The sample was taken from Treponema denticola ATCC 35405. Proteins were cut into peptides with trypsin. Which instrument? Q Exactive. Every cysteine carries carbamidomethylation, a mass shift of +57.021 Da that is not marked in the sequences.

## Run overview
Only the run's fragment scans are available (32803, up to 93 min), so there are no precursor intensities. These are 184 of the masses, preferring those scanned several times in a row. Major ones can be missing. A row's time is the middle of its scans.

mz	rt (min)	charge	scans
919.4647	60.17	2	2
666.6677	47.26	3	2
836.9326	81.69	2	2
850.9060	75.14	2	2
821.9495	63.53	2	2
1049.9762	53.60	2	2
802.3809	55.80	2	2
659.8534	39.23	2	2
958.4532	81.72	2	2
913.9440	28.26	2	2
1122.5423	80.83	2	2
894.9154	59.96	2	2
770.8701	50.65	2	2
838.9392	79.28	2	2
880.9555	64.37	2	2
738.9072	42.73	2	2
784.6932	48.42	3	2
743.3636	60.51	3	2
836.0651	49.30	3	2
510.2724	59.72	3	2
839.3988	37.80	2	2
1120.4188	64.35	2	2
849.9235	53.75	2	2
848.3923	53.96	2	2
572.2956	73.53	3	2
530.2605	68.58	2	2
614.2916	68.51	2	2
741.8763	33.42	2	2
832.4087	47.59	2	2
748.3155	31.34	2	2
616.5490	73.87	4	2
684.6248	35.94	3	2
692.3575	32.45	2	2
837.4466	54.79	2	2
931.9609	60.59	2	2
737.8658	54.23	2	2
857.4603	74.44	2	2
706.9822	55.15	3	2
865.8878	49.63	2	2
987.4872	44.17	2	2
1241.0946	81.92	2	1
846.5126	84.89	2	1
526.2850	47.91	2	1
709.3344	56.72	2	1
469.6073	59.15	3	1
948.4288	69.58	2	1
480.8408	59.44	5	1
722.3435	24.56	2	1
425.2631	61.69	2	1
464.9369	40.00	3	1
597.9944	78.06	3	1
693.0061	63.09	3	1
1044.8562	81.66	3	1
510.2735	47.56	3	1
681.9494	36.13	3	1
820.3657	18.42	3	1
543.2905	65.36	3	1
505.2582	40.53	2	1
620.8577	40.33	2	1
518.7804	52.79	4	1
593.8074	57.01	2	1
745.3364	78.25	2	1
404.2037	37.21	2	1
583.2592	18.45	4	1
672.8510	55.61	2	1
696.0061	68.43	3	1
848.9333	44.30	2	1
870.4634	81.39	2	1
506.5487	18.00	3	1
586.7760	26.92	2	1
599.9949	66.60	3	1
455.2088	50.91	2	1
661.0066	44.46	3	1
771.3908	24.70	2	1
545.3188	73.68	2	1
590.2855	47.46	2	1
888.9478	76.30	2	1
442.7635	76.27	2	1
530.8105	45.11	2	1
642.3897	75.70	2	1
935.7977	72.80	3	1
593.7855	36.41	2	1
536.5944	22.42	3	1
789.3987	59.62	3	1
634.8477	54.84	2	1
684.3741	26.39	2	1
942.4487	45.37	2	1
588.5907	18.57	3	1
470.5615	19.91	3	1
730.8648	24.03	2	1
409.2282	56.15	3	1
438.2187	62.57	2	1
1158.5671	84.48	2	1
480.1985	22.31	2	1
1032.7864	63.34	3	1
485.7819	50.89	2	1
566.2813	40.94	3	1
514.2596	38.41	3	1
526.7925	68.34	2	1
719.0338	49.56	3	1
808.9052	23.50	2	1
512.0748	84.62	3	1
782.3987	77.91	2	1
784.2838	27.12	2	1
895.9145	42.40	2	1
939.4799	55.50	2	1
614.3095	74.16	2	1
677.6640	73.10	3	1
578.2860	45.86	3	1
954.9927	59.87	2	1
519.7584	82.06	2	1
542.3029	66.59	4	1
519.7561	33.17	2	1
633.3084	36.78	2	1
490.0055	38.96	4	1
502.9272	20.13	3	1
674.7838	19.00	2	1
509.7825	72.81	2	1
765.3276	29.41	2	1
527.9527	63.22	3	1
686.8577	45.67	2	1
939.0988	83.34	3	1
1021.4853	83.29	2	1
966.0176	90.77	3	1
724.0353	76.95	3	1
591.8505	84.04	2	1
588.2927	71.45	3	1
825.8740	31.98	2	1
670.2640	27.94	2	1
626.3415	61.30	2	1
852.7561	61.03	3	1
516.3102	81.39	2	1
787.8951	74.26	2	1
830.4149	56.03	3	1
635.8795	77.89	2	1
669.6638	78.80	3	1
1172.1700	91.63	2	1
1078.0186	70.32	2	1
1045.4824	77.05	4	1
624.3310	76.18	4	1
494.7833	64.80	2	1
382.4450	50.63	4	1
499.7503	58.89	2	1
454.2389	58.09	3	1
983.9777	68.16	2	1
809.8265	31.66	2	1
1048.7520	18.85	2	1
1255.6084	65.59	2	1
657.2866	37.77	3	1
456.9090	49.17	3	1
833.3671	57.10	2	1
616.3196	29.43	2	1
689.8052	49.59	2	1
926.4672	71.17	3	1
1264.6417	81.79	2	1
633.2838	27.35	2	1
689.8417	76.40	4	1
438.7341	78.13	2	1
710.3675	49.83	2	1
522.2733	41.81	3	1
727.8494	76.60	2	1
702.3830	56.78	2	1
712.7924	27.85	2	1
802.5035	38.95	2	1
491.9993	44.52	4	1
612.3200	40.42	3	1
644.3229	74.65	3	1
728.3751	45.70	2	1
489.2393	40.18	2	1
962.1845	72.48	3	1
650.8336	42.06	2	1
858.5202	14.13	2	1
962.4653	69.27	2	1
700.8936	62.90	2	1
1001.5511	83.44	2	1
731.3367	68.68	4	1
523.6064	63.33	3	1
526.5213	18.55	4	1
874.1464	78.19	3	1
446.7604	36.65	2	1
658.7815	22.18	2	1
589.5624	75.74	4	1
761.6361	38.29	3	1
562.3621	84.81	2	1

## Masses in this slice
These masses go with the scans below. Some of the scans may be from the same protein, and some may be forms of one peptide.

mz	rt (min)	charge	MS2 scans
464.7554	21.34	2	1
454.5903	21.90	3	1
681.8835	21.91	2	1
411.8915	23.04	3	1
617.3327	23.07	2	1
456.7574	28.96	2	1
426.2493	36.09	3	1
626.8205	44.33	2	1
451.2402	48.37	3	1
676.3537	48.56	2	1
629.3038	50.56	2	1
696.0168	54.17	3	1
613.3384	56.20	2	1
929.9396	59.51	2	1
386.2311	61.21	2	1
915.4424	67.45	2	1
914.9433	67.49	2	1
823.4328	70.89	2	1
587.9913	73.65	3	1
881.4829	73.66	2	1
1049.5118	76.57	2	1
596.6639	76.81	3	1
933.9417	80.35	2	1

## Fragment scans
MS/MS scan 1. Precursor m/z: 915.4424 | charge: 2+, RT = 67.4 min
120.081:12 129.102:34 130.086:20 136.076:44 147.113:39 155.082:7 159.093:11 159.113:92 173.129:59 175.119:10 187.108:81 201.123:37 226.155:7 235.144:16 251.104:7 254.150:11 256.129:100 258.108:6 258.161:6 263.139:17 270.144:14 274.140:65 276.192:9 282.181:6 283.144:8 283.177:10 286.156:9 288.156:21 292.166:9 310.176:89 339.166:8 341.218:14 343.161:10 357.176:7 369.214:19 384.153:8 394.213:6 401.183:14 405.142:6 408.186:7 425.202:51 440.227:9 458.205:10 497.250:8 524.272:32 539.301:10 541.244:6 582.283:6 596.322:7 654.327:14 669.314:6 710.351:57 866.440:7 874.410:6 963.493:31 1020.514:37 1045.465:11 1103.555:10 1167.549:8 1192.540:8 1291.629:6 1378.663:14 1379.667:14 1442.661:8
Peak annotations:
147.113	y1 +K
310.176	y2 +Y
425.202	y3 +D
524.272	y4 +V
710.351	y5 +W
866.440	y7 +GV
963.493	y8 +P
1020.514	y9 +G
1167.549	y10 +M[Oxidation]
1442.661	y13 +SST
187.108	b2 +SV
274.140	b3 +S
129.102	y1-H2O
130.086	y1-NH3
292.166	y2-H2O
1103.555	y10-CH4SO
1291.629	y12-CH4SO
669.314	y12-H2O 2+
1378.663	y13-CH4SO
256.129	b3-H2O
369.214	b4-H2O
159.113	a2
155.082	int(GP)
173.129	int(SI-CO)
201.123	int(SI)
254.150	int(PGV)
258.161	int(VW-CO)
270.144	int(SIS-H2O)
286.156	int(VW)
288.156	int(SIS)
401.183	int(WVD)
440.227	int(PGVW)
539.301	int(PGVWV)
654.327	int(PGVWVD)
136.076	immonium Y
159.093	immonium W
1379.667	y13-CH4SO M+1
Peptide: SVSISSTM[Oxidation]GPGVWVDYK selected as M+1 - secure
Protein: Large ribosomal subunit protein uL1 (rplA, Q73JJ4)

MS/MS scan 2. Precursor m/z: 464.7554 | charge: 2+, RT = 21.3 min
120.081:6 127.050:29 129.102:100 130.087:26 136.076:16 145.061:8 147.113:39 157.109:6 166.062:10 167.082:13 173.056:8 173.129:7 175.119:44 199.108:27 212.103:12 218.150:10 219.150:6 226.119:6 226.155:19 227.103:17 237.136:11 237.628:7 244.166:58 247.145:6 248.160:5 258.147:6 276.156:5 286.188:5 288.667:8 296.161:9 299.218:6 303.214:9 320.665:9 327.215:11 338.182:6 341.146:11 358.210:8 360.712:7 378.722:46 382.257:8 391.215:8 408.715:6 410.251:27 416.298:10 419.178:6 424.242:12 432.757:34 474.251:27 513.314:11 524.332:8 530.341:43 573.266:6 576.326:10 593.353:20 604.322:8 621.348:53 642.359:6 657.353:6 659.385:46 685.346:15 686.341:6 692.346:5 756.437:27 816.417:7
Peak annotations:
147.113	y1 +K
244.166	y2 +P
358.210	y3 +N
327.215	b3 +RGL
474.251	b4 +M[Oxidation]
237.628	b4 2+
685.346	b6 +PN
129.102	y1-H2O
130.087	y1-NH3
226.155	y2-H2O
410.251	b4-CH4SO
621.348	b6-CH4SO
299.218	a3
657.353	a6
432.757	prec-CH4SO 2+
Peptide: RGLM[Oxidation]PNPK - secure
Protein: Large ribosomal subunit protein uL1 (rplA, Q73JJ4)

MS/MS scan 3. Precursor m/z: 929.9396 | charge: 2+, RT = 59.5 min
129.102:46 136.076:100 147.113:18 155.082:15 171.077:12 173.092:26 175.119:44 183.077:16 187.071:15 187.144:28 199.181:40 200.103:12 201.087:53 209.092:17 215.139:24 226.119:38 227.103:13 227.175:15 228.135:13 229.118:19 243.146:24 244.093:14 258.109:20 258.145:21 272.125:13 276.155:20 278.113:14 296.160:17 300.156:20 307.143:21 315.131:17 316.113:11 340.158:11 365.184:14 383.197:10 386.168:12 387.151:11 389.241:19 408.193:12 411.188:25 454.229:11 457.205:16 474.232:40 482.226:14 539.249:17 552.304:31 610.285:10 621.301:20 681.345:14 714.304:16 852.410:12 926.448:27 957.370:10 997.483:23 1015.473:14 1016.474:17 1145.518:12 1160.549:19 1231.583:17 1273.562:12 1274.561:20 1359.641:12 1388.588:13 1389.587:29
Peak annotations:
147.113	y1 +K
276.155	y2 +E
389.241	y3 +I
552.304	y4 +Y
681.345	y5 +E
926.448	y8 +GST
997.483	y9 +A
1160.549	y10 +Y
1231.583	y11 +A
1359.641	y13 +GA
201.087	b2 +EA
129.102	y1-H2O
258.145	y2-H2O
183.077	b2-H2O
296.160	b3-H2O
411.188	b4-H2O
482.226	b5-H2O
539.249	b6-H2O
610.285	b7-H2O
173.092	a2
200.103	int(AGA)
244.093	int(DAG)
300.156	int(ALD)
315.131	int(DAGA)
136.076	immonium Y
Peptide: EALDAGAAYAGSTEYIEK - secure
Protein: Large ribosomal subunit protein uL1 (rplA, Q73JJ4)

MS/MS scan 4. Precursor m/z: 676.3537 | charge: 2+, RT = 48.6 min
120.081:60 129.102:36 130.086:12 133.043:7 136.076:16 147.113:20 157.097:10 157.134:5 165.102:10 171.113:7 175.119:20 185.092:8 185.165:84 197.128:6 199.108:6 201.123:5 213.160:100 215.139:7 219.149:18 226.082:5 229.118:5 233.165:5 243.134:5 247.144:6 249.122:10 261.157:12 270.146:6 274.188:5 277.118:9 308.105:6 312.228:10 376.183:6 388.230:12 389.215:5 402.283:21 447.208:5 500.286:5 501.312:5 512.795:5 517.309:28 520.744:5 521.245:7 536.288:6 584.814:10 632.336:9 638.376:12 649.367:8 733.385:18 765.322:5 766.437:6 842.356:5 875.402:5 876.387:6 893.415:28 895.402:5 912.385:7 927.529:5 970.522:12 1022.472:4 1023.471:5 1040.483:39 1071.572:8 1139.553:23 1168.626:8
Peak annotations:
147.113	y1 +K
402.283	y3 +RV
517.309	y4 +D
632.336	y5 +D
733.385	y6 +T
893.415	y7 +C
447.208	y7 2+
1040.483	y8 +F
520.744	y8 2+
1139.553	y9 +V
213.160	b2 +VL
312.228	b3 +V
129.102	y1-H2O
130.086	y1-NH3
500.286	y4-NH3
875.402	y7-H2O
876.387	y7-NH3
1022.472	y8-H2O
185.165	a2
219.149	int(VF-CO)
247.144	int(VF)
308.105	int(FC)
120.081	immonium F
133.043	immonium C(cam)
521.245	y8 2+ M+1
1023.471	y8-H2O M+1
Peptide: VLVFCTDDRVK - secure
Protein: Large ribosomal subunit protein uL1 (rplA, Q73JJ4)

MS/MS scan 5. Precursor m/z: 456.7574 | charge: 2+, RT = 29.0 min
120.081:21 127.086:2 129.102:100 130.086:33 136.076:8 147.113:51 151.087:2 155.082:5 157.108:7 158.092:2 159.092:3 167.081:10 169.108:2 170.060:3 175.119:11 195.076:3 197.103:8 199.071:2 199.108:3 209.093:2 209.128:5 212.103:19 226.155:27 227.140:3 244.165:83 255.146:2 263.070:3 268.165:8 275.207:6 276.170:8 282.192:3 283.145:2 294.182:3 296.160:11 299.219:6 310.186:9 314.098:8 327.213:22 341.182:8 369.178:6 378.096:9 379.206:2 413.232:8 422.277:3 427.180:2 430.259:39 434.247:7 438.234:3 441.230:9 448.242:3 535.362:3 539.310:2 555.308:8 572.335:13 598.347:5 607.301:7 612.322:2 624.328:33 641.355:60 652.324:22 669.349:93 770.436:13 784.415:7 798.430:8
Relative to scan 2, this peptide measures about 16.00 Da lighter. The peaks in common include that scan's b3, y1 and y2. Shifted by that mass: scan 2's b6 to 669.349.
Peak annotations:
147.113	y1 +K
244.165	y2 +P
327.213	b3 +RGL
555.308	b5 +MP
669.349	b6 +N
129.102	y1-H2O
130.086	y1-NH3
226.155	y2-H2O
227.140	y2-NH3
341.182	y3-NH3
438.234	y4-NH3
197.103	b2-NH3
310.186	b3-NH3
441.230	b4-NH3
652.324	b6-NH3
299.219	a3
641.355	a6
448.242	prec-NH3 2+
212.103	int(PN)
Peptide: RGLMPNPK - probable
Protein: Large ribosomal subunit protein uL1 (rplA, Q73JJ4)

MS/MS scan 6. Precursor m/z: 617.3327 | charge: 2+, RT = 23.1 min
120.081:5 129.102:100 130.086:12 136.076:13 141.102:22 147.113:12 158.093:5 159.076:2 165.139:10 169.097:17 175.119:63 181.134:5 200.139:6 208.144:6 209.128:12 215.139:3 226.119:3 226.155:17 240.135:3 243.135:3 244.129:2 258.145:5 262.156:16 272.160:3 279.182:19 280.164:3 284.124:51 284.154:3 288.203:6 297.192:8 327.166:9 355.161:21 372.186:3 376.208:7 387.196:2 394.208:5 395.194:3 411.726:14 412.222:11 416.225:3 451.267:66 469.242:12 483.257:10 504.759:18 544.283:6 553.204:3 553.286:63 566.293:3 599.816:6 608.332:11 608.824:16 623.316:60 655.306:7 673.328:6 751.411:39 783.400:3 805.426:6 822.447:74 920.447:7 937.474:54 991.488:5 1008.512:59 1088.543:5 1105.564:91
Peak annotations:
175.119	y1 +R
288.203	y2 +I
451.267	y3 +Y
566.293	y4 +D
623.316	y5 +G
751.411	y6 +K
376.208	y6 2+
822.447	y7 +A
411.726	y7 2+
937.474	y8 +D
469.242	y8 2+
1008.512	y9 +A
504.759	y9 2+
1105.564	y10 +P
553.286	y10 2+
226.155	b2 +KP
297.192	b3 +A
412.222	b4 +D
483.257	b5 +A
783.400	b8 +KGD
158.093	y1-NH3
805.426	y7-NH3
920.447	y8-NH3
991.488	y9-NH3
1088.543	y10-NH3
544.283	y10-H2O 2+
208.144	b2-H2O
209.128	b2-NH3
279.182	b3-H2O
280.164	b3-NH3
394.208	b4-H2O
395.194	b4-NH3
608.332	prec-H2O 2+
608.824	prec-NH3 2+
141.102	int(PA-CO)
169.097	int(PA)
200.139	int(AK)
284.124	int(PAD)
355.161	int(PADA)
372.186	int(DAKG)
136.076	immonium Y
Peptide: KPADAKGDYIR - secure
Protein: Large ribosomal subunit protein uL1 (rplA, Q73JJ4)

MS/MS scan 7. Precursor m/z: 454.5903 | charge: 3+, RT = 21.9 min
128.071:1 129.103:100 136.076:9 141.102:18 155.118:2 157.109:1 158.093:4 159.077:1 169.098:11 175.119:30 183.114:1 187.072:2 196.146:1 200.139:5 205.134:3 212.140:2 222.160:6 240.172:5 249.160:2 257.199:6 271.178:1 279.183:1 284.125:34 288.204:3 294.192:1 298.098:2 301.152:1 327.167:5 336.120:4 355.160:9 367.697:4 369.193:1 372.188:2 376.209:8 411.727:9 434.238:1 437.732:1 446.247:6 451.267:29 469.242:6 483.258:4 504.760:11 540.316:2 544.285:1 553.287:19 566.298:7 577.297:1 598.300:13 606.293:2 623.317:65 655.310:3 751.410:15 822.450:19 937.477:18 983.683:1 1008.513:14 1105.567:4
Compared with scan 6, this peptide measures about 128.10 Da heavier. Recurring here: scan 6's y7, y7 2+, y8, y8 2+, y9, y9 2+, y10 and y10 2+. Moved by the same mass: that scan's b4 to 540.316 (b5 here).
Peak annotations:
175.119	y1 +R
288.204	y2 +I
451.267	y3 +Y
566.298	y4 +D
623.317	y5 +G
751.410	y6 +K
376.209	y6 2+
822.450	y7 +A
411.727	y7 2+
937.477	y8 +D
469.242	y8 2+
1008.513	y9 +A
504.760	y9 2+
1105.567	y10 +P
553.287	y10 2+
369.193	y10 3+
257.199	b2 +KK
129.103	b2 2+
540.316	b5 +PAD
157.109	y1-H2O
158.093	y1-NH3
271.178	y2-NH3
434.238	y3-NH3
606.293	y5-NH3
367.697	y6-NH3 2+
544.285	y10-H2O 2+
240.172	b2-NH3
141.102	int(PA-CO)
159.077	int(AD-CO)
169.098	int(PA)
187.072	int(AD)
200.139	int(AK)
284.125	int(PAD)
301.152	int(KGD)
336.120	int(GDY)
355.160	int(PADA)
372.188	int(DAKG)
483.258	int(PADAK)
136.076	immonium Y
Peptide: KKPADAKGDYIR - secure
Protein: Large ribosomal subunit protein uL1 (rplA, Q73JJ4)

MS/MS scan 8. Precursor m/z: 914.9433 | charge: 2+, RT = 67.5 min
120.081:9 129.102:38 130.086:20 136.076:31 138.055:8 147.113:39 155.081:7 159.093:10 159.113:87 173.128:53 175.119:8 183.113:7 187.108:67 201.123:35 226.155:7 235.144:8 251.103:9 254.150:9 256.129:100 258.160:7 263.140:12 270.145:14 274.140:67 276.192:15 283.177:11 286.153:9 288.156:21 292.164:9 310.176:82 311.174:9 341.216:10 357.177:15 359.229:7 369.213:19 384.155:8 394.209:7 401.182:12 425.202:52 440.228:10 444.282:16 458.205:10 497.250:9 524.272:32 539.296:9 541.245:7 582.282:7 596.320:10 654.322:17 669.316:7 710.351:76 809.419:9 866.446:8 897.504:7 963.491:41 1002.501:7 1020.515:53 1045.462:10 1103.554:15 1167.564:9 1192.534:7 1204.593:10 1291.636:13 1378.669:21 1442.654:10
Peak annotations:
147.113	y1 +K
310.176	y2 +Y
425.202	y3 +D
524.272	y4 +V
710.351	y5 +W
809.419	y6 +V
866.446	y7 +G
963.491	y8 +P
1020.515	y9 +G
1442.654	y13
187.108	b2 +SV
274.140	b3 +S
129.102	y1-H2O
130.086	y1-NH3
292.164	y2-H2O
1002.501	y9-H2O
1103.554	y10-CH4SO
1204.593	y11-CH4SO
1291.636	y12-CH4SO
669.316	y12-H2O 2+
1378.669	y13-CH4SO
256.129	b3-H2O
369.213	b4-H2O
159.113	a2
155.081	int(GP)
173.128	int(SI-CO)
183.113	int(SI-H2O)
201.123	int(SI)
254.150	int(PGV)
258.160	int(VW-CO)
270.145	int(SIS-H2O)
286.153	int(VW)
288.156	int(SIS)
311.174	int(GPGV)
401.182	int(WVD)
440.228	int(PGVW)
539.296	int(PGVWV)
654.322	int(PGVWVD)
136.076	immonium Y
159.093	immonium W
Peptide: SVSISSTM[Oxidation]GPGVWVDYK - secure
Protein: Large ribosomal subunit protein uL1 (rplA, Q73JJ4)

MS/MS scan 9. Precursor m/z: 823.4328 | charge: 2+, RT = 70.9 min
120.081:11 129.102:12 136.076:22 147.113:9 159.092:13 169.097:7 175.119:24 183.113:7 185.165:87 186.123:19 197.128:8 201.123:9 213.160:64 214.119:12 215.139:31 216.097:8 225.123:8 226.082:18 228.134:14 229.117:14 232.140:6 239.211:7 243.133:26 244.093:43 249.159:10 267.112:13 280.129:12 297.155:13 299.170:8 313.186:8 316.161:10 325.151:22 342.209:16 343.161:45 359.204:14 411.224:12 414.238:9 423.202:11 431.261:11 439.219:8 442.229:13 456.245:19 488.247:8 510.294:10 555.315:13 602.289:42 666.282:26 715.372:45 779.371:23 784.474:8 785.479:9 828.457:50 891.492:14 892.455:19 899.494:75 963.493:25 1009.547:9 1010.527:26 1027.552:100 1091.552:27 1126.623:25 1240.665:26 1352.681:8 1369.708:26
Peak annotations:
175.119	y1 +R
423.202	y3 +TM[Oxidation]
666.282	y5 +NE
779.371	y6 +I
892.455	y7 +L
963.493	y8 +A
1091.552	y9 +Q
213.160	b2 +IV
456.245	b4 +EN
555.315	b5 +V
359.204	y3-CH4SO
488.247	y4-CH4SO
602.289	y5-CH4SO
715.372	y6-CH4SO
828.457	y7-CH4SO
899.494	y8-CH4SO
1027.552	y9-CH4SO
1126.623	y10-CH4SO
1240.665	y11-CH4SO
1369.708	y12-CH4SO
439.219	b4-NH3
185.165	a2
299.170	int(VQA)
313.186	int(QAL)
325.151	int(VEN-H2O)
343.161	int(VEN)
442.229	int(VENV)
Peptide: IVENVQALINETM[Oxidation]R - secure
Protein: Large ribosomal subunit protein uL1 (rplA, Q73JJ4)

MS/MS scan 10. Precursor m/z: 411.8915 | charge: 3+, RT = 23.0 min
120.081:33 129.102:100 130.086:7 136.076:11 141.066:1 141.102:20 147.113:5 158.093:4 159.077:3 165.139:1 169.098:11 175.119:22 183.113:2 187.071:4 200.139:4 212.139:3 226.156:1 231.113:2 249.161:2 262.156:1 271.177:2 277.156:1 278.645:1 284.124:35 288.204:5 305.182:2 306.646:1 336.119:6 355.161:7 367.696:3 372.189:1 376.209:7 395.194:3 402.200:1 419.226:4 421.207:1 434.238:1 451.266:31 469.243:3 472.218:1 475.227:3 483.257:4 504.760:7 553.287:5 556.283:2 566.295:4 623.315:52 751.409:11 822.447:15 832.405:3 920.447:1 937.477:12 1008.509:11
The same neutral mass as scan 6, in a different charge state and at about the same time. Recurring here: scan 6's y6, y6 2+, y7, y8, y8 2+, y9, y9 2+ and y10 2+.
Peak annotations:
175.119	y1 +R
288.204	y2 +I
451.266	y3 +Y
566.295	y4 +D
623.315	y5 +G
751.409	y6 +K
376.209	y6 2+
822.447	y7 +A
937.477	y8 +D
469.243	y8 2+
1008.509	y9 +A
504.760	y9 2+
553.287	y10 2+ +P
226.156	b2 +KP
483.257	b5 +ADA
158.093	y1-NH3
271.177	y2-NH3
434.238	y3-NH3
367.696	y6-NH3 2+
920.447	y8-NH3
395.194	b4-NH3
141.102	int(PA-CO)
159.077	int(AD-CO)
169.098	int(PA)
187.071	int(AD)
200.139	int(AK)
249.161	int(YI-CO)
277.156	int(YI)
284.124	int(PAD)
336.119	int(GDY)
355.161	int(PADA)
372.189	int(DAKG)
136.076	immonium Y
Peptide: KPADAKGDYIR - secure
Protein: Large ribosomal subunit protein uL1 (rplA, Q73JJ4)

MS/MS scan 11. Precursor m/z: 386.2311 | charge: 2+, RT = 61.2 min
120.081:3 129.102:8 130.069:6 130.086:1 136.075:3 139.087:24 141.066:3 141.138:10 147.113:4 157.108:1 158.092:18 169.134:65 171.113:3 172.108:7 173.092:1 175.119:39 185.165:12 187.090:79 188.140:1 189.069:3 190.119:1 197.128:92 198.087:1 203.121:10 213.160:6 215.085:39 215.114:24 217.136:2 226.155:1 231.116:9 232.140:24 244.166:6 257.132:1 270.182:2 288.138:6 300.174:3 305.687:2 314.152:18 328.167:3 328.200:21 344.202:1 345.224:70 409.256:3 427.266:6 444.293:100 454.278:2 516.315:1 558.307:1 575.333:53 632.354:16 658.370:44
Peak annotations:
175.119	y1 +R
232.140	y2 +G
345.224	y3 +L
444.293	y4 +V
575.333	y5 +M
632.354	y6 +G
197.128	b2 +[Delta:H(2)C(2)]-LG
328.167	b3 +M
157.108	y1-H2O
158.092	y1-NH3
215.114	y2-NH3
328.200	y3-NH3
427.266	y4-NH3
558.307	y5-NH3
169.134	a2
300.174	a3
171.113	int(LG)
185.165	int(VL-CO)
189.069	int(GM)
203.121	int(MV-CO)
213.160	int(VL)
231.116	int(MV)
270.182	int(VLG)
288.138	int(GMV)
344.202	int(MVL)
Peptide: [Delta:H(2)C(2)]-LGMVLGR - probable
Protein: Large ribosomal subunit protein uL1 (rplA, Q73JJ4)

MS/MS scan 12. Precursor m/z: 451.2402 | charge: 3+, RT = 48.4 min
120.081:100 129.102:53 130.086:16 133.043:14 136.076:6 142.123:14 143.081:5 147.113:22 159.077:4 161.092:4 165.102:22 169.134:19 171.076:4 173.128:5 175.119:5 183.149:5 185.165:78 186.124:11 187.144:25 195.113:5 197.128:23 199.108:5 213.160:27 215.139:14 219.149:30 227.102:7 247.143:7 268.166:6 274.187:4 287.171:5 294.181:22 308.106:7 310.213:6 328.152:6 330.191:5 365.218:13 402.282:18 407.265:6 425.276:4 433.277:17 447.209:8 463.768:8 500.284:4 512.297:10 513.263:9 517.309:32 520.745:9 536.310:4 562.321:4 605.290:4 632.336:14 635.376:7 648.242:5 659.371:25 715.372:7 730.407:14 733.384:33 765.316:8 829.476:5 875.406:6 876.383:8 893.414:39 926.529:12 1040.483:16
Same neutral mass as scan 4, in a different charge state and at about the same time. Recurring here: scan 4's y3, y4, y5, y6, y7, y7 2+, y8 and y8 2+.
Peak annotations:
147.113	y1 +K
402.282	y3 +RV
517.309	y4 +D
632.336	y5 +D
733.384	y6 +T
893.414	y7 +C
447.209	y7 2+
1040.483	y8 +F
520.745	y8 2+
213.160	b2 +VL
129.102	y1-H2O
130.086	y1-NH3
500.284	y4-NH3
715.372	y6-H2O
875.406	y7-H2O
876.383	y7-NH3
185.165	a2
219.149	int(VF-CO)
247.143	int(VF)
308.106	int(FC)
120.081	immonium F
133.043	immonium C(cam)
Peptide: VLVFCTDDRVK - secure
Protein: Large ribosomal subunit protein uL1 (rplA, Q73JJ4)
Probable second peptide in the scan: ITIPPVAPETGKK/3 at m/z 450.94, with b2 215.139, b4 425.276, y4 433.277, y5 562.321, y6 659.371, y7 730.407, y8 829.476, y9 926.529

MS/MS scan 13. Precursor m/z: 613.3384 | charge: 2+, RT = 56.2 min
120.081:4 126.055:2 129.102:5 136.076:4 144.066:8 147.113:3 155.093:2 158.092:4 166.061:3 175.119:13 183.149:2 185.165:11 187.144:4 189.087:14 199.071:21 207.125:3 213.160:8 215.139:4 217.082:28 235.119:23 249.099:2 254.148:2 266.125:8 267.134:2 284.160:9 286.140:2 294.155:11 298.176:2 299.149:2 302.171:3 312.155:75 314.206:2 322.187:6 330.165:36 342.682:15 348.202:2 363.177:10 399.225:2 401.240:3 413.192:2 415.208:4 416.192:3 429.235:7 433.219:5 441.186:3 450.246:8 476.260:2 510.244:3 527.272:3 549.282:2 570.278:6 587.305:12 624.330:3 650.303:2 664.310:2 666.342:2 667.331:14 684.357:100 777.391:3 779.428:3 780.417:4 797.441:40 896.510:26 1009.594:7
Peak annotations:
175.119	y1 +R
322.187	y2 +F
450.246	y3 +Q
587.305	y4 +H
684.357	y5 +P
342.682	y5 2+
797.441	y6 +L
399.225	y6 2+
896.510	y7 +V
1009.594	y8 +L
217.082	b2 +DT
330.165	b3 +L
429.235	b4 +V
158.092	y1-NH3
433.219	y3-NH3
570.278	y4-NH3
667.331	y5-NH3
780.417	y6-NH3
199.071	b2-H2O
312.155	b3-H2O
189.087	a2
302.171	a3
401.240	a4
185.165	int(LV-CO)
187.144	int(TL-CO)
207.125	int(PH-CO)
213.160	int(LV)
215.139	int(TL)
235.119	int(PH)
266.125	int(HQ)
314.206	int(TLV)
348.202	int(LPH)
363.177	int(PHQ)
413.192	int(HQF)
476.260	int(LPHQ)
510.244	int(PHQF)
120.081	immonium F
Peptide: DTLVLPHQFR - secure
Protein: Large ribosomal subunit protein uL1 (rplA, Q73JJ4)

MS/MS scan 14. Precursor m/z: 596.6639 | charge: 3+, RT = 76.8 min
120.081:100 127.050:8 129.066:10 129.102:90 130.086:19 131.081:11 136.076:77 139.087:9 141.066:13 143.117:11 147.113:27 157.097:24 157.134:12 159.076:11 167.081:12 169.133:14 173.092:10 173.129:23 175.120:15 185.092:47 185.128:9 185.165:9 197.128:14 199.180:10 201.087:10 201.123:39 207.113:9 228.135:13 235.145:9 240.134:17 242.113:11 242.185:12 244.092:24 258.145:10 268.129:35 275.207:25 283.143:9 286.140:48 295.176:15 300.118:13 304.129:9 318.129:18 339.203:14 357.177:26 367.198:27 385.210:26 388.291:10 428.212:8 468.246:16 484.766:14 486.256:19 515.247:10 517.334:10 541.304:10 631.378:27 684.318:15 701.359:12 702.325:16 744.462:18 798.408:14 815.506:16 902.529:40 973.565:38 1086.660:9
Peak annotations:
147.113	y1 +K
275.207	y2 +K
388.291	y3 +L
517.334	y4 +E
631.378	y5 +N
744.462	y6 +I
815.506	y7 +A
902.529	y8 +S
973.565	y9 +A
1086.660	y10 +I
185.092	b2 +[Delta:H(2)C(2)]-TG
286.140	b3 +T
385.210	b4 +V
486.256	b5 +T
702.325	b7 +TD
129.102	y1-H2O
130.086	y1-NH3
167.081	b2-H2O
268.129	b3-H2O
367.198	b4-H2O
468.246	b5-H2O
684.318	b7-H2O
157.097	a2
258.145	a3
131.081	int(GT-CO)
141.066	int(GT-H2O)
157.134	int(IA-CO)
159.076	int(GT)
173.129	int(TV-CO)
185.128	int(IA)
201.123	int(TV)
228.135	int(IN)
242.185	int(LK)
244.092	int(NE)
300.118	int(TTD-H2O)
318.129	int(TTD)
357.177	int(INE)
428.212	int(AINE)
Peptide: [Delta:H(2)C(2)]-TGTVTTDIASAINELKK - probable
Protein: Large ribosomal subunit protein uL1 (rplA, Q73JJ4)

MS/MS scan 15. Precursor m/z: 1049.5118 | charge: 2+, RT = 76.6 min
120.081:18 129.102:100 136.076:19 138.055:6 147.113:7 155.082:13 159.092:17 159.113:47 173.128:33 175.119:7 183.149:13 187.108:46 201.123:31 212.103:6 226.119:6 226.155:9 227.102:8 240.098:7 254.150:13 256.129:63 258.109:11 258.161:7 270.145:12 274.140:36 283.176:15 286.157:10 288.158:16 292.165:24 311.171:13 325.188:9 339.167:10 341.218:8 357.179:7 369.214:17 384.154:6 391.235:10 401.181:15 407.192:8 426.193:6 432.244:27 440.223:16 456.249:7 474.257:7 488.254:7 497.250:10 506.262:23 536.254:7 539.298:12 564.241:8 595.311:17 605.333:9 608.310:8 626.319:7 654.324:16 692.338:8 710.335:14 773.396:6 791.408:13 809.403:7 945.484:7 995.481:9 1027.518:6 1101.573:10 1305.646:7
Peak annotations:
432.244	y4
595.311	y5 +Y
710.335	y6 +D
809.403	y7 +V
995.481	y8 +W
1305.646	y12
187.108	b2 +SV
274.140	b3 +S
474.257	b5 +IS
256.129	b3-H2O
369.214	b4-H2O
456.249	b5-H2O
159.113	a2
212.103	int(GPG)
254.150	int(PGV)
311.171	int(GPGV)
391.235	int(YKV)
401.181	int(WVD)
407.192	int(DYK)
506.262	int(VDYK)
539.298	int(PGVWV)
564.241	int(WVDY)
654.324	int(PGVWVD)
136.076	immonium Y
159.092	immonium W
Peptide: SVSISSTMGPGVWVDYKVGE - probable
Protein: Large ribosomal subunit protein uL1 (rplA, Q73JJ4)

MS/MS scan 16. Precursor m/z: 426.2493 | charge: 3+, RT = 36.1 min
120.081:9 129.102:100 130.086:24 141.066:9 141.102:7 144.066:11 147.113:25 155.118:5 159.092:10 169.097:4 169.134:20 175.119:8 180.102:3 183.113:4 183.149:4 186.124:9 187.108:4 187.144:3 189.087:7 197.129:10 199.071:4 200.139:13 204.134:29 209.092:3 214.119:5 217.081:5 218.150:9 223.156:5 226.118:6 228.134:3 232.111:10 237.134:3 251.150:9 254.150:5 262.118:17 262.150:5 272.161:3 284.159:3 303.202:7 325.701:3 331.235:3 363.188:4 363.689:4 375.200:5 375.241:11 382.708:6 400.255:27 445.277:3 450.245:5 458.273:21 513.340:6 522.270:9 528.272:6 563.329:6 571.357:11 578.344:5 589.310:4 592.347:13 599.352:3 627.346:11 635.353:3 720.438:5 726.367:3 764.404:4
Peak annotations:
147.113	y1 +K
204.134	y2 +G
303.202	y3 +V
400.255	y4 +P
513.340	y5 +L
325.701	y6 2+ +H
375.241	y7 2+ +V
528.272	b6
627.346	b7 +V
764.404	b8 +H
382.708	b8 2+
129.102	y1-H2O
130.086	y1-NH3
186.124	y2-H2O
187.108	y2-NH3
599.352	a7
214.119	int(GGV)
254.150	int(PVG)
Peptide: ADKGGVVHLPVGK - secure
Protein: Large ribosomal subunit protein uL1 (rplA, Q73JJ4)

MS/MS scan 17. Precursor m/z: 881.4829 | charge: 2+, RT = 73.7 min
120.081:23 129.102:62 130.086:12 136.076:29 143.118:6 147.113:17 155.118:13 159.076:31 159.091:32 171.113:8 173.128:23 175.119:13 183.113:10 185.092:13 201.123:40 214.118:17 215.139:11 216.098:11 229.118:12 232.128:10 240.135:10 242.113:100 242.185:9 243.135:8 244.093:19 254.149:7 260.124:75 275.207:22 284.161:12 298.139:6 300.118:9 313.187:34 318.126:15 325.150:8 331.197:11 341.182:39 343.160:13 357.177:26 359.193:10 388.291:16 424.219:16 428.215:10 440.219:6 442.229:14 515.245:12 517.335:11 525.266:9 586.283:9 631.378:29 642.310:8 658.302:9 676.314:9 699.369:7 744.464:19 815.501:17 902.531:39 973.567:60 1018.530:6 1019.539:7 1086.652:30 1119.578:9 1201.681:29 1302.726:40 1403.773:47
Compared with scan 14, this peptide measures about 26.02 Da lighter. The peaks in common include that scan's y3, y4, y5, y6, y7, y8, y9 and y10. Moved by the same mass: scan 14's b2 to 159.076, b3 to 260.124, b4 to 359.193, b7 to 676.314.
Peak annotations:
147.113	y1 +K
275.207	y2 +K
388.291	y3 +L
517.335	y4 +E
631.378	y5 +N
744.464	y6 +I
815.501	y7 +A
902.531	y8 +S
973.567	y9 +A
1086.652	y10 +I
1201.681	y11 +D
1302.726	y12 +T
1403.773	y13 +T
159.076	b2 +TG
260.124	b3 +T
359.193	b4 +V
676.314	b7 +TTD
129.102	y1-H2O
130.086	y1-NH3
242.113	b3-H2O
341.182	b4-H2O
442.229	b5-H2O
658.302	b7-H2O
232.128	a3
331.197	a4
173.128	int(TV-CO)
183.113	int(TV-H2O)
201.123	int(TV)
215.139	int(EL-CO)
216.098	int(NE-CO)
229.118	int(DI)
242.185	int(LK)
243.135	int(EL)
244.093	int(NE)
357.177	int(INE)
428.215	int(AINE)
Peptide: TGTVTTDIASAINELKK - secure
Protein: Large ribosomal subunit protein uL1 (rplA, Q73JJ4)

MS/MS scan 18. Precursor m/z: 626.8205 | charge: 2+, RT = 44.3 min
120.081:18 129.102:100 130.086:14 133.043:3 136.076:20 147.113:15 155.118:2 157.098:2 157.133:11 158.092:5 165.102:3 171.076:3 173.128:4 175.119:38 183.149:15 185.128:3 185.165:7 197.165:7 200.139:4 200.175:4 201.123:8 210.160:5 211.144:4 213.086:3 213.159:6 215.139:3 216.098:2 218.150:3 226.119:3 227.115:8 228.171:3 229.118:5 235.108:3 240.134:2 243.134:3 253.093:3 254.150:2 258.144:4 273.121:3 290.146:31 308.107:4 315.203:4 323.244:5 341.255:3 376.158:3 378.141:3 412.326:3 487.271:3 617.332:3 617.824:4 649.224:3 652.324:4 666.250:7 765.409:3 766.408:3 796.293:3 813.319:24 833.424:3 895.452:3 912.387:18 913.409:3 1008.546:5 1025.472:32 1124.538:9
Peak annotations:
175.119	y1 +R
290.146	y2 +D
666.250	y5 +CTD
813.319	y6 +F
912.387	y7 +V
1025.472	y8 +L
1124.538	y9 +V
228.171	b2 +KV
341.255	b3 +L
158.092	y1-NH3
273.121	y2-NH3
649.224	y5-NH3
796.293	y6-NH3
210.160	b2-H2O
211.144	b2-NH3
323.244	b3-H2O
200.175	a2
185.165	int(VL-CO)
213.159	int(VL)
308.107	int(FC)
120.081	immonium F
133.043	immonium C(cam)
Peptide: KVLVFCTDDR - secure
Protein: Large ribosomal subunit protein uL1 (rplA, Q73JJ4)

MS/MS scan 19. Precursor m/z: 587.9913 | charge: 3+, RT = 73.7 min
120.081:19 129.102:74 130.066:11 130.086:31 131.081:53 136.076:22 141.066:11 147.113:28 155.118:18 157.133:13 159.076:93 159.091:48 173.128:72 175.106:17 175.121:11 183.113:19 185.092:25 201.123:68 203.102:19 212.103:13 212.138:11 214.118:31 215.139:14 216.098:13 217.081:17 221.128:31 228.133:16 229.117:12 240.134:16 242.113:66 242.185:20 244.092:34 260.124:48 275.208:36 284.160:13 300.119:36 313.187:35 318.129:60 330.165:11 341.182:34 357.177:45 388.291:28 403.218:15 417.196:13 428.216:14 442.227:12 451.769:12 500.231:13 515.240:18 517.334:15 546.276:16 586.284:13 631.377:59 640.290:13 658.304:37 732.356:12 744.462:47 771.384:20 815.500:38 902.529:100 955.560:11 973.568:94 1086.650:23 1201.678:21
Same neutral mass as scan 17, at another charge and at about the same time. Recurring here: that scan's y4, y5, y6, y7, y8, y9, y10 and y11.
Peak annotations:
147.113	y1 +K
275.208	y2 +K
388.291	y3 +L
517.334	y4 +E
631.377	y5 +N
744.462	y6 +I
815.500	y7 +A
902.529	y8 +S
451.769	y8 2+
973.568	y9 +A
1086.650	y10 +I
1201.678	y11 +D
159.076	b2 +TG
260.124	b3 +T
129.102	y1-H2O
130.086	y1-NH3
955.560	y9-H2O
141.066	b2-H2O
242.113	b3-H2O
341.182	b4-H2O
442.227	b5-H2O
658.304	b7-H2O
771.384	b8-H2O
131.081	a2
173.128	int(TV-CO)
175.106	int(TT-CO)
183.113	int(TV-H2O)
185.092	int(TT-H2O)
201.123	int(TV)
203.102	int(TT)
216.098	int(NE-CO)
217.081	int(TD)
228.133	int(IN)
229.117	int(DI)
242.185	int(LK)
244.092	int(NE)
300.119	int(TTD-H2O)
318.129	int(TTD)
330.165	int(TDI)
357.177	int(INE)
403.218	int(TVTT)
417.196	int(VTTD)
428.216	int(AINE)
Peptide: TGTVTTDIASAINELKK - secure
Protein: Large ribosomal subunit protein uL1 (rplA, Q73JJ4)

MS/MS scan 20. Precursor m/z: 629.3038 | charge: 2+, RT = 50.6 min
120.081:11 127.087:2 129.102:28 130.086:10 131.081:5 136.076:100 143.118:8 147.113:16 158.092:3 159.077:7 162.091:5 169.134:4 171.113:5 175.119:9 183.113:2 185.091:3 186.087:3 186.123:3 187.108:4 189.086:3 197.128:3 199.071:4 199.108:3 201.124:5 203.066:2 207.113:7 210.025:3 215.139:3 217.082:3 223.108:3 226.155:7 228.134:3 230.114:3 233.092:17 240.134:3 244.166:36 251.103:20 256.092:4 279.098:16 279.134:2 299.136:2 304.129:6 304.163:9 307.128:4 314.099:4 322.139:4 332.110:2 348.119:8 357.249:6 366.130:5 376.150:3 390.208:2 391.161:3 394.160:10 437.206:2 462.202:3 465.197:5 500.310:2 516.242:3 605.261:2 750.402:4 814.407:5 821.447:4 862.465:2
Peak annotations:
147.113	y1 +K
244.166	y2 +P
357.249	y3 +L
500.310	y4 +E[Methyl]
750.402	y6 +SY
821.447	y7 +A
279.098	b2 +YD
366.130	b3 +S
129.102	y1-H2O
130.086	y1-NH3
226.155	y2-H2O
348.119	b3-H2O
251.103	a2
131.081	int(SA-CO)
159.077	int(SA)
203.066	int(DS)
230.114	int(SAA)
279.134	int(YE[Methyl]-CO)
304.129	int(ASY-H2O)
307.128	int(YE[Methyl])
322.139	int(ASY)
376.150	int(SYE[Methyl]-H2O)
394.160	int(SYE[Methyl])
465.197	int(ASYE[Methyl])
136.076	immonium Y
Peptide: YDSAASYE[Methyl]LPK - probable
Protein: Large ribosomal subunit protein uL1 (rplA, Q73JJ4)

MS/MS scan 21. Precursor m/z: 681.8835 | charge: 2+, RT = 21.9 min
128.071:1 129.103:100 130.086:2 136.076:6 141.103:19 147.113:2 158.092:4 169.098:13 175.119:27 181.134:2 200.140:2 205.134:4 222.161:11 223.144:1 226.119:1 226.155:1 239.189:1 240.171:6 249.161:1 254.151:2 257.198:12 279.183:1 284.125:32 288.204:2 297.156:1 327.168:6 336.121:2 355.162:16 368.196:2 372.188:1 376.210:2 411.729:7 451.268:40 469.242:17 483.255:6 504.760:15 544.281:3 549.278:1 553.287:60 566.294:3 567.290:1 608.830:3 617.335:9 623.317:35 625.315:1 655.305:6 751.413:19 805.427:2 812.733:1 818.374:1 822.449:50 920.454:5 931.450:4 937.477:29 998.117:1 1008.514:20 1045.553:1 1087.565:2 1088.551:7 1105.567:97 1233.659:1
Peak annotations:
175.119	y1 +R
288.204	y2 +I
451.268	y3 +Y
566.294	y4 +D
623.317	y5 +G
751.413	y6 +K
376.210	y6 2+
822.449	y7 +A
411.729	y7 2+
937.477	y8 +D
469.242	y8 2+
1008.514	y9 +A
504.760	y9 2+
1105.567	y10 +P
553.287	y10 2+
1233.659	y11 +K
617.335	y11 2+
257.198	b2 +KK
158.092	y1-NH3
805.427	y7-NH3
920.454	y8-NH3
1087.565	y10-H2O
544.281	y10-H2O 2+
239.189	b2-H2O
240.171	b2-NH3
141.103	int(PA-CO)
169.098	int(PA)
200.140	int(AK)
226.155	int(KP)
284.125	int(PAD)
336.121	int(GDY)
355.162	int(PADA)
372.188	int(DAKG)
483.255	int(PADAK)
136.076	immonium Y
Peptide: KKPADAKGDYIR selected as M+1 - secure
Protein: Large ribosomal subunit protein uL1 (rplA, Q73JJ4)

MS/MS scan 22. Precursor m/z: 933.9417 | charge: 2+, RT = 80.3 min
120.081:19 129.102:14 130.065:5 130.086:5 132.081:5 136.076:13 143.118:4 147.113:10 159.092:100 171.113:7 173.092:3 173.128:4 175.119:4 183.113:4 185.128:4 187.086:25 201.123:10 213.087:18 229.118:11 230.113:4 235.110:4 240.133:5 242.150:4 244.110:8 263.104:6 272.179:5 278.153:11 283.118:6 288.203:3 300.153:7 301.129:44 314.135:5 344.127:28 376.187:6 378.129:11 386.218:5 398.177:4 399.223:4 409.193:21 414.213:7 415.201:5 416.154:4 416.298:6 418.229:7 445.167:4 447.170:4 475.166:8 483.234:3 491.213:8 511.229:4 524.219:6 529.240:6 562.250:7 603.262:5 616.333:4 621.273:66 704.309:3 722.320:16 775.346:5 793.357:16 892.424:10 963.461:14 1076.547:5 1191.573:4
Peak annotations:
147.113	y1 +K
278.153	y2 +M
409.193	y3 +M
524.219	y4 +D
621.273	y5 +P
722.320	y6 +T
793.357	y7 +A
892.424	y8 +V
963.461	y9 +A
1076.547	y10 +I
1191.573	y11 +D
301.129	b3 +GGW
414.213	b4 +L
529.240	b5 +D
129.102	y1-H2O
130.086	y1-NH3
603.262	y5-H2O
704.309	y6-H2O
775.346	y7-H2O
283.118	b3-H2O
511.229	b5-H2O
386.218	a4
143.118	int(AV-CO)
171.113	int(AV)
173.092	int(AT)
185.128	int(IA)
201.123	int(LD-CO)
213.087	int(PD)
229.118	int(LD)
235.110	int(DF-CO)
242.150	int(AVA)
244.110	int(GW)
263.104	int(DF)
300.153	int(DIA)
314.135	int(TPD)
344.127	int(PDM)
376.187	int(LDF)
378.129	int(DFD)
399.223	int(DIAV)
475.166	int(PDMM)
491.213	int(LDFD)
120.081	immonium F
159.092	immonium W
Peptide: GGWLDFDIAVATPDMMK - secure
Protein: Large ribosomal subunit protein uL1 (rplA, Q73JJ4)

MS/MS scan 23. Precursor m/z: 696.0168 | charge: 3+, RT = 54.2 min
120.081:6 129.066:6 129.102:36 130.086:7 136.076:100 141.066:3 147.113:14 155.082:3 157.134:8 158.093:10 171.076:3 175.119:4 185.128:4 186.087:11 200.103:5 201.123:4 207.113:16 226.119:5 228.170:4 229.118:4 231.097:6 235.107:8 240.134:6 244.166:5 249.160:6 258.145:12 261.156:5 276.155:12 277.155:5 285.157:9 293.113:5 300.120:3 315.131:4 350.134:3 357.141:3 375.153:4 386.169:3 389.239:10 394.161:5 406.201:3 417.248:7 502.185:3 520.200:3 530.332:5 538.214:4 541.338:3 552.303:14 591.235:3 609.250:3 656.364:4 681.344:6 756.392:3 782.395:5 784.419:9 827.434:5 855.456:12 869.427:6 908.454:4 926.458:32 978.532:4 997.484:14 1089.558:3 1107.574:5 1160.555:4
Relative to scan 3, the neutral mass is about 227.16 Da heavier. Recurring here: that scan's y1, y2, y3, y4, y5, y9 and y10.
Peak annotations:
147.113	y1 +K
276.155	y2 +E
389.239	y3 +I
552.303	y4 +Y
681.344	y5 +E
782.395	y6 +T
869.427	y7 +S
997.484	y9 +AG
1160.555	y10 +Y
228.170	b2 +VK
541.338	b5 +EAL
656.364	b6 +D
784.419	b8 +AG
855.456	b9 +A
1089.558	b11 +AY
129.102	y1-H2O
130.086	y1-NH3
258.145	y2-H2O
129.066	int(AG)
157.134	int(AL-CO)
185.128	int(AL)
200.103	int(AGA)
201.123	int(LD-CO)
207.113	int(AY-CO)
229.118	int(LD)
231.097	int(TE)
235.107	int(AY)
249.160	int(YI-CO)
277.155	int(YI)
293.113	int(EY)
315.131	int(DAGA)
375.153	int(GSTE)
394.161	int(TEY)
136.076	immonium Y
Peptide: VKEALDAGAAYAGSTEYIEK - secure
Protein: Large ribosomal subunit protein uL1 (rplA, Q73JJ4)

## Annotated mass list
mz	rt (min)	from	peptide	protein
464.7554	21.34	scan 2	RGLM[Oxidation]PNPK	rplA
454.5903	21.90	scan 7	KKPADAKGDYIR	rplA
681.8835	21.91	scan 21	KKPADAKGDYIR selected as M+1	rplA
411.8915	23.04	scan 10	KPADAKGDYIR	rplA
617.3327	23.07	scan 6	KPADAKGDYIR	rplA
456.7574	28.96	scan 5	RGLMPNPK	rplA
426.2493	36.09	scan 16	ADKGGVVHLPVGK	rplA
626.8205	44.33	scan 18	KVLVFCTDDR	rplA
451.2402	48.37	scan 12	VLVFCTDDRVK	rplA
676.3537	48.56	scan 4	VLVFCTDDRVK	rplA
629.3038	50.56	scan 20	YDSAASYE[Methyl]LPK	rplA
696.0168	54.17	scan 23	VKEALDAGAAYAGSTEYIEK	rplA
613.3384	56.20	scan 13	DTLVLPHQFR	rplA
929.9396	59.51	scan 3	EALDAGAAYAGSTEYIEK	rplA
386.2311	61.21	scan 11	[Delta:H(2)C(2)]-LGMVLGR	rplA
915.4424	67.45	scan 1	SVSISSTM[Oxidation]GPGVWVDYK selected as M+1	rplA
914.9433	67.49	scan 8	SVSISSTM[Oxidation]GPGVWVDYK	rplA
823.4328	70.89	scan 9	IVENVQALINETM[Oxidation]R	rplA
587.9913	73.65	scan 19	TGTVTTDIASAINELKK	rplA
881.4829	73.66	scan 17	TGTVTTDIASAINELKK	rplA
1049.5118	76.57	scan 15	SVSISSTMGPGVWVDYKVGE	rplA
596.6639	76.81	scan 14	[Delta:H(2)C(2)]-TGTVTTDIASAINELKK	rplA
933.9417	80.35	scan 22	GGWLDFDIAVATPDMMK	rplA

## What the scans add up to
- Scans 1, 2, 3, 4, 5, 6, 7, 8, 9, 10, 11, 12, 13, 14, 15, 16, 17, 18, 19, 20, 21, 22 and 23: 16 peptides of Large ribosomal subunit protein uL1 (rplA, Q73JJ4). These scans cover residues 14-24, 57-66, 70-99, 102-118, 123-154, 161-173 and 181-226 of its 226 residues.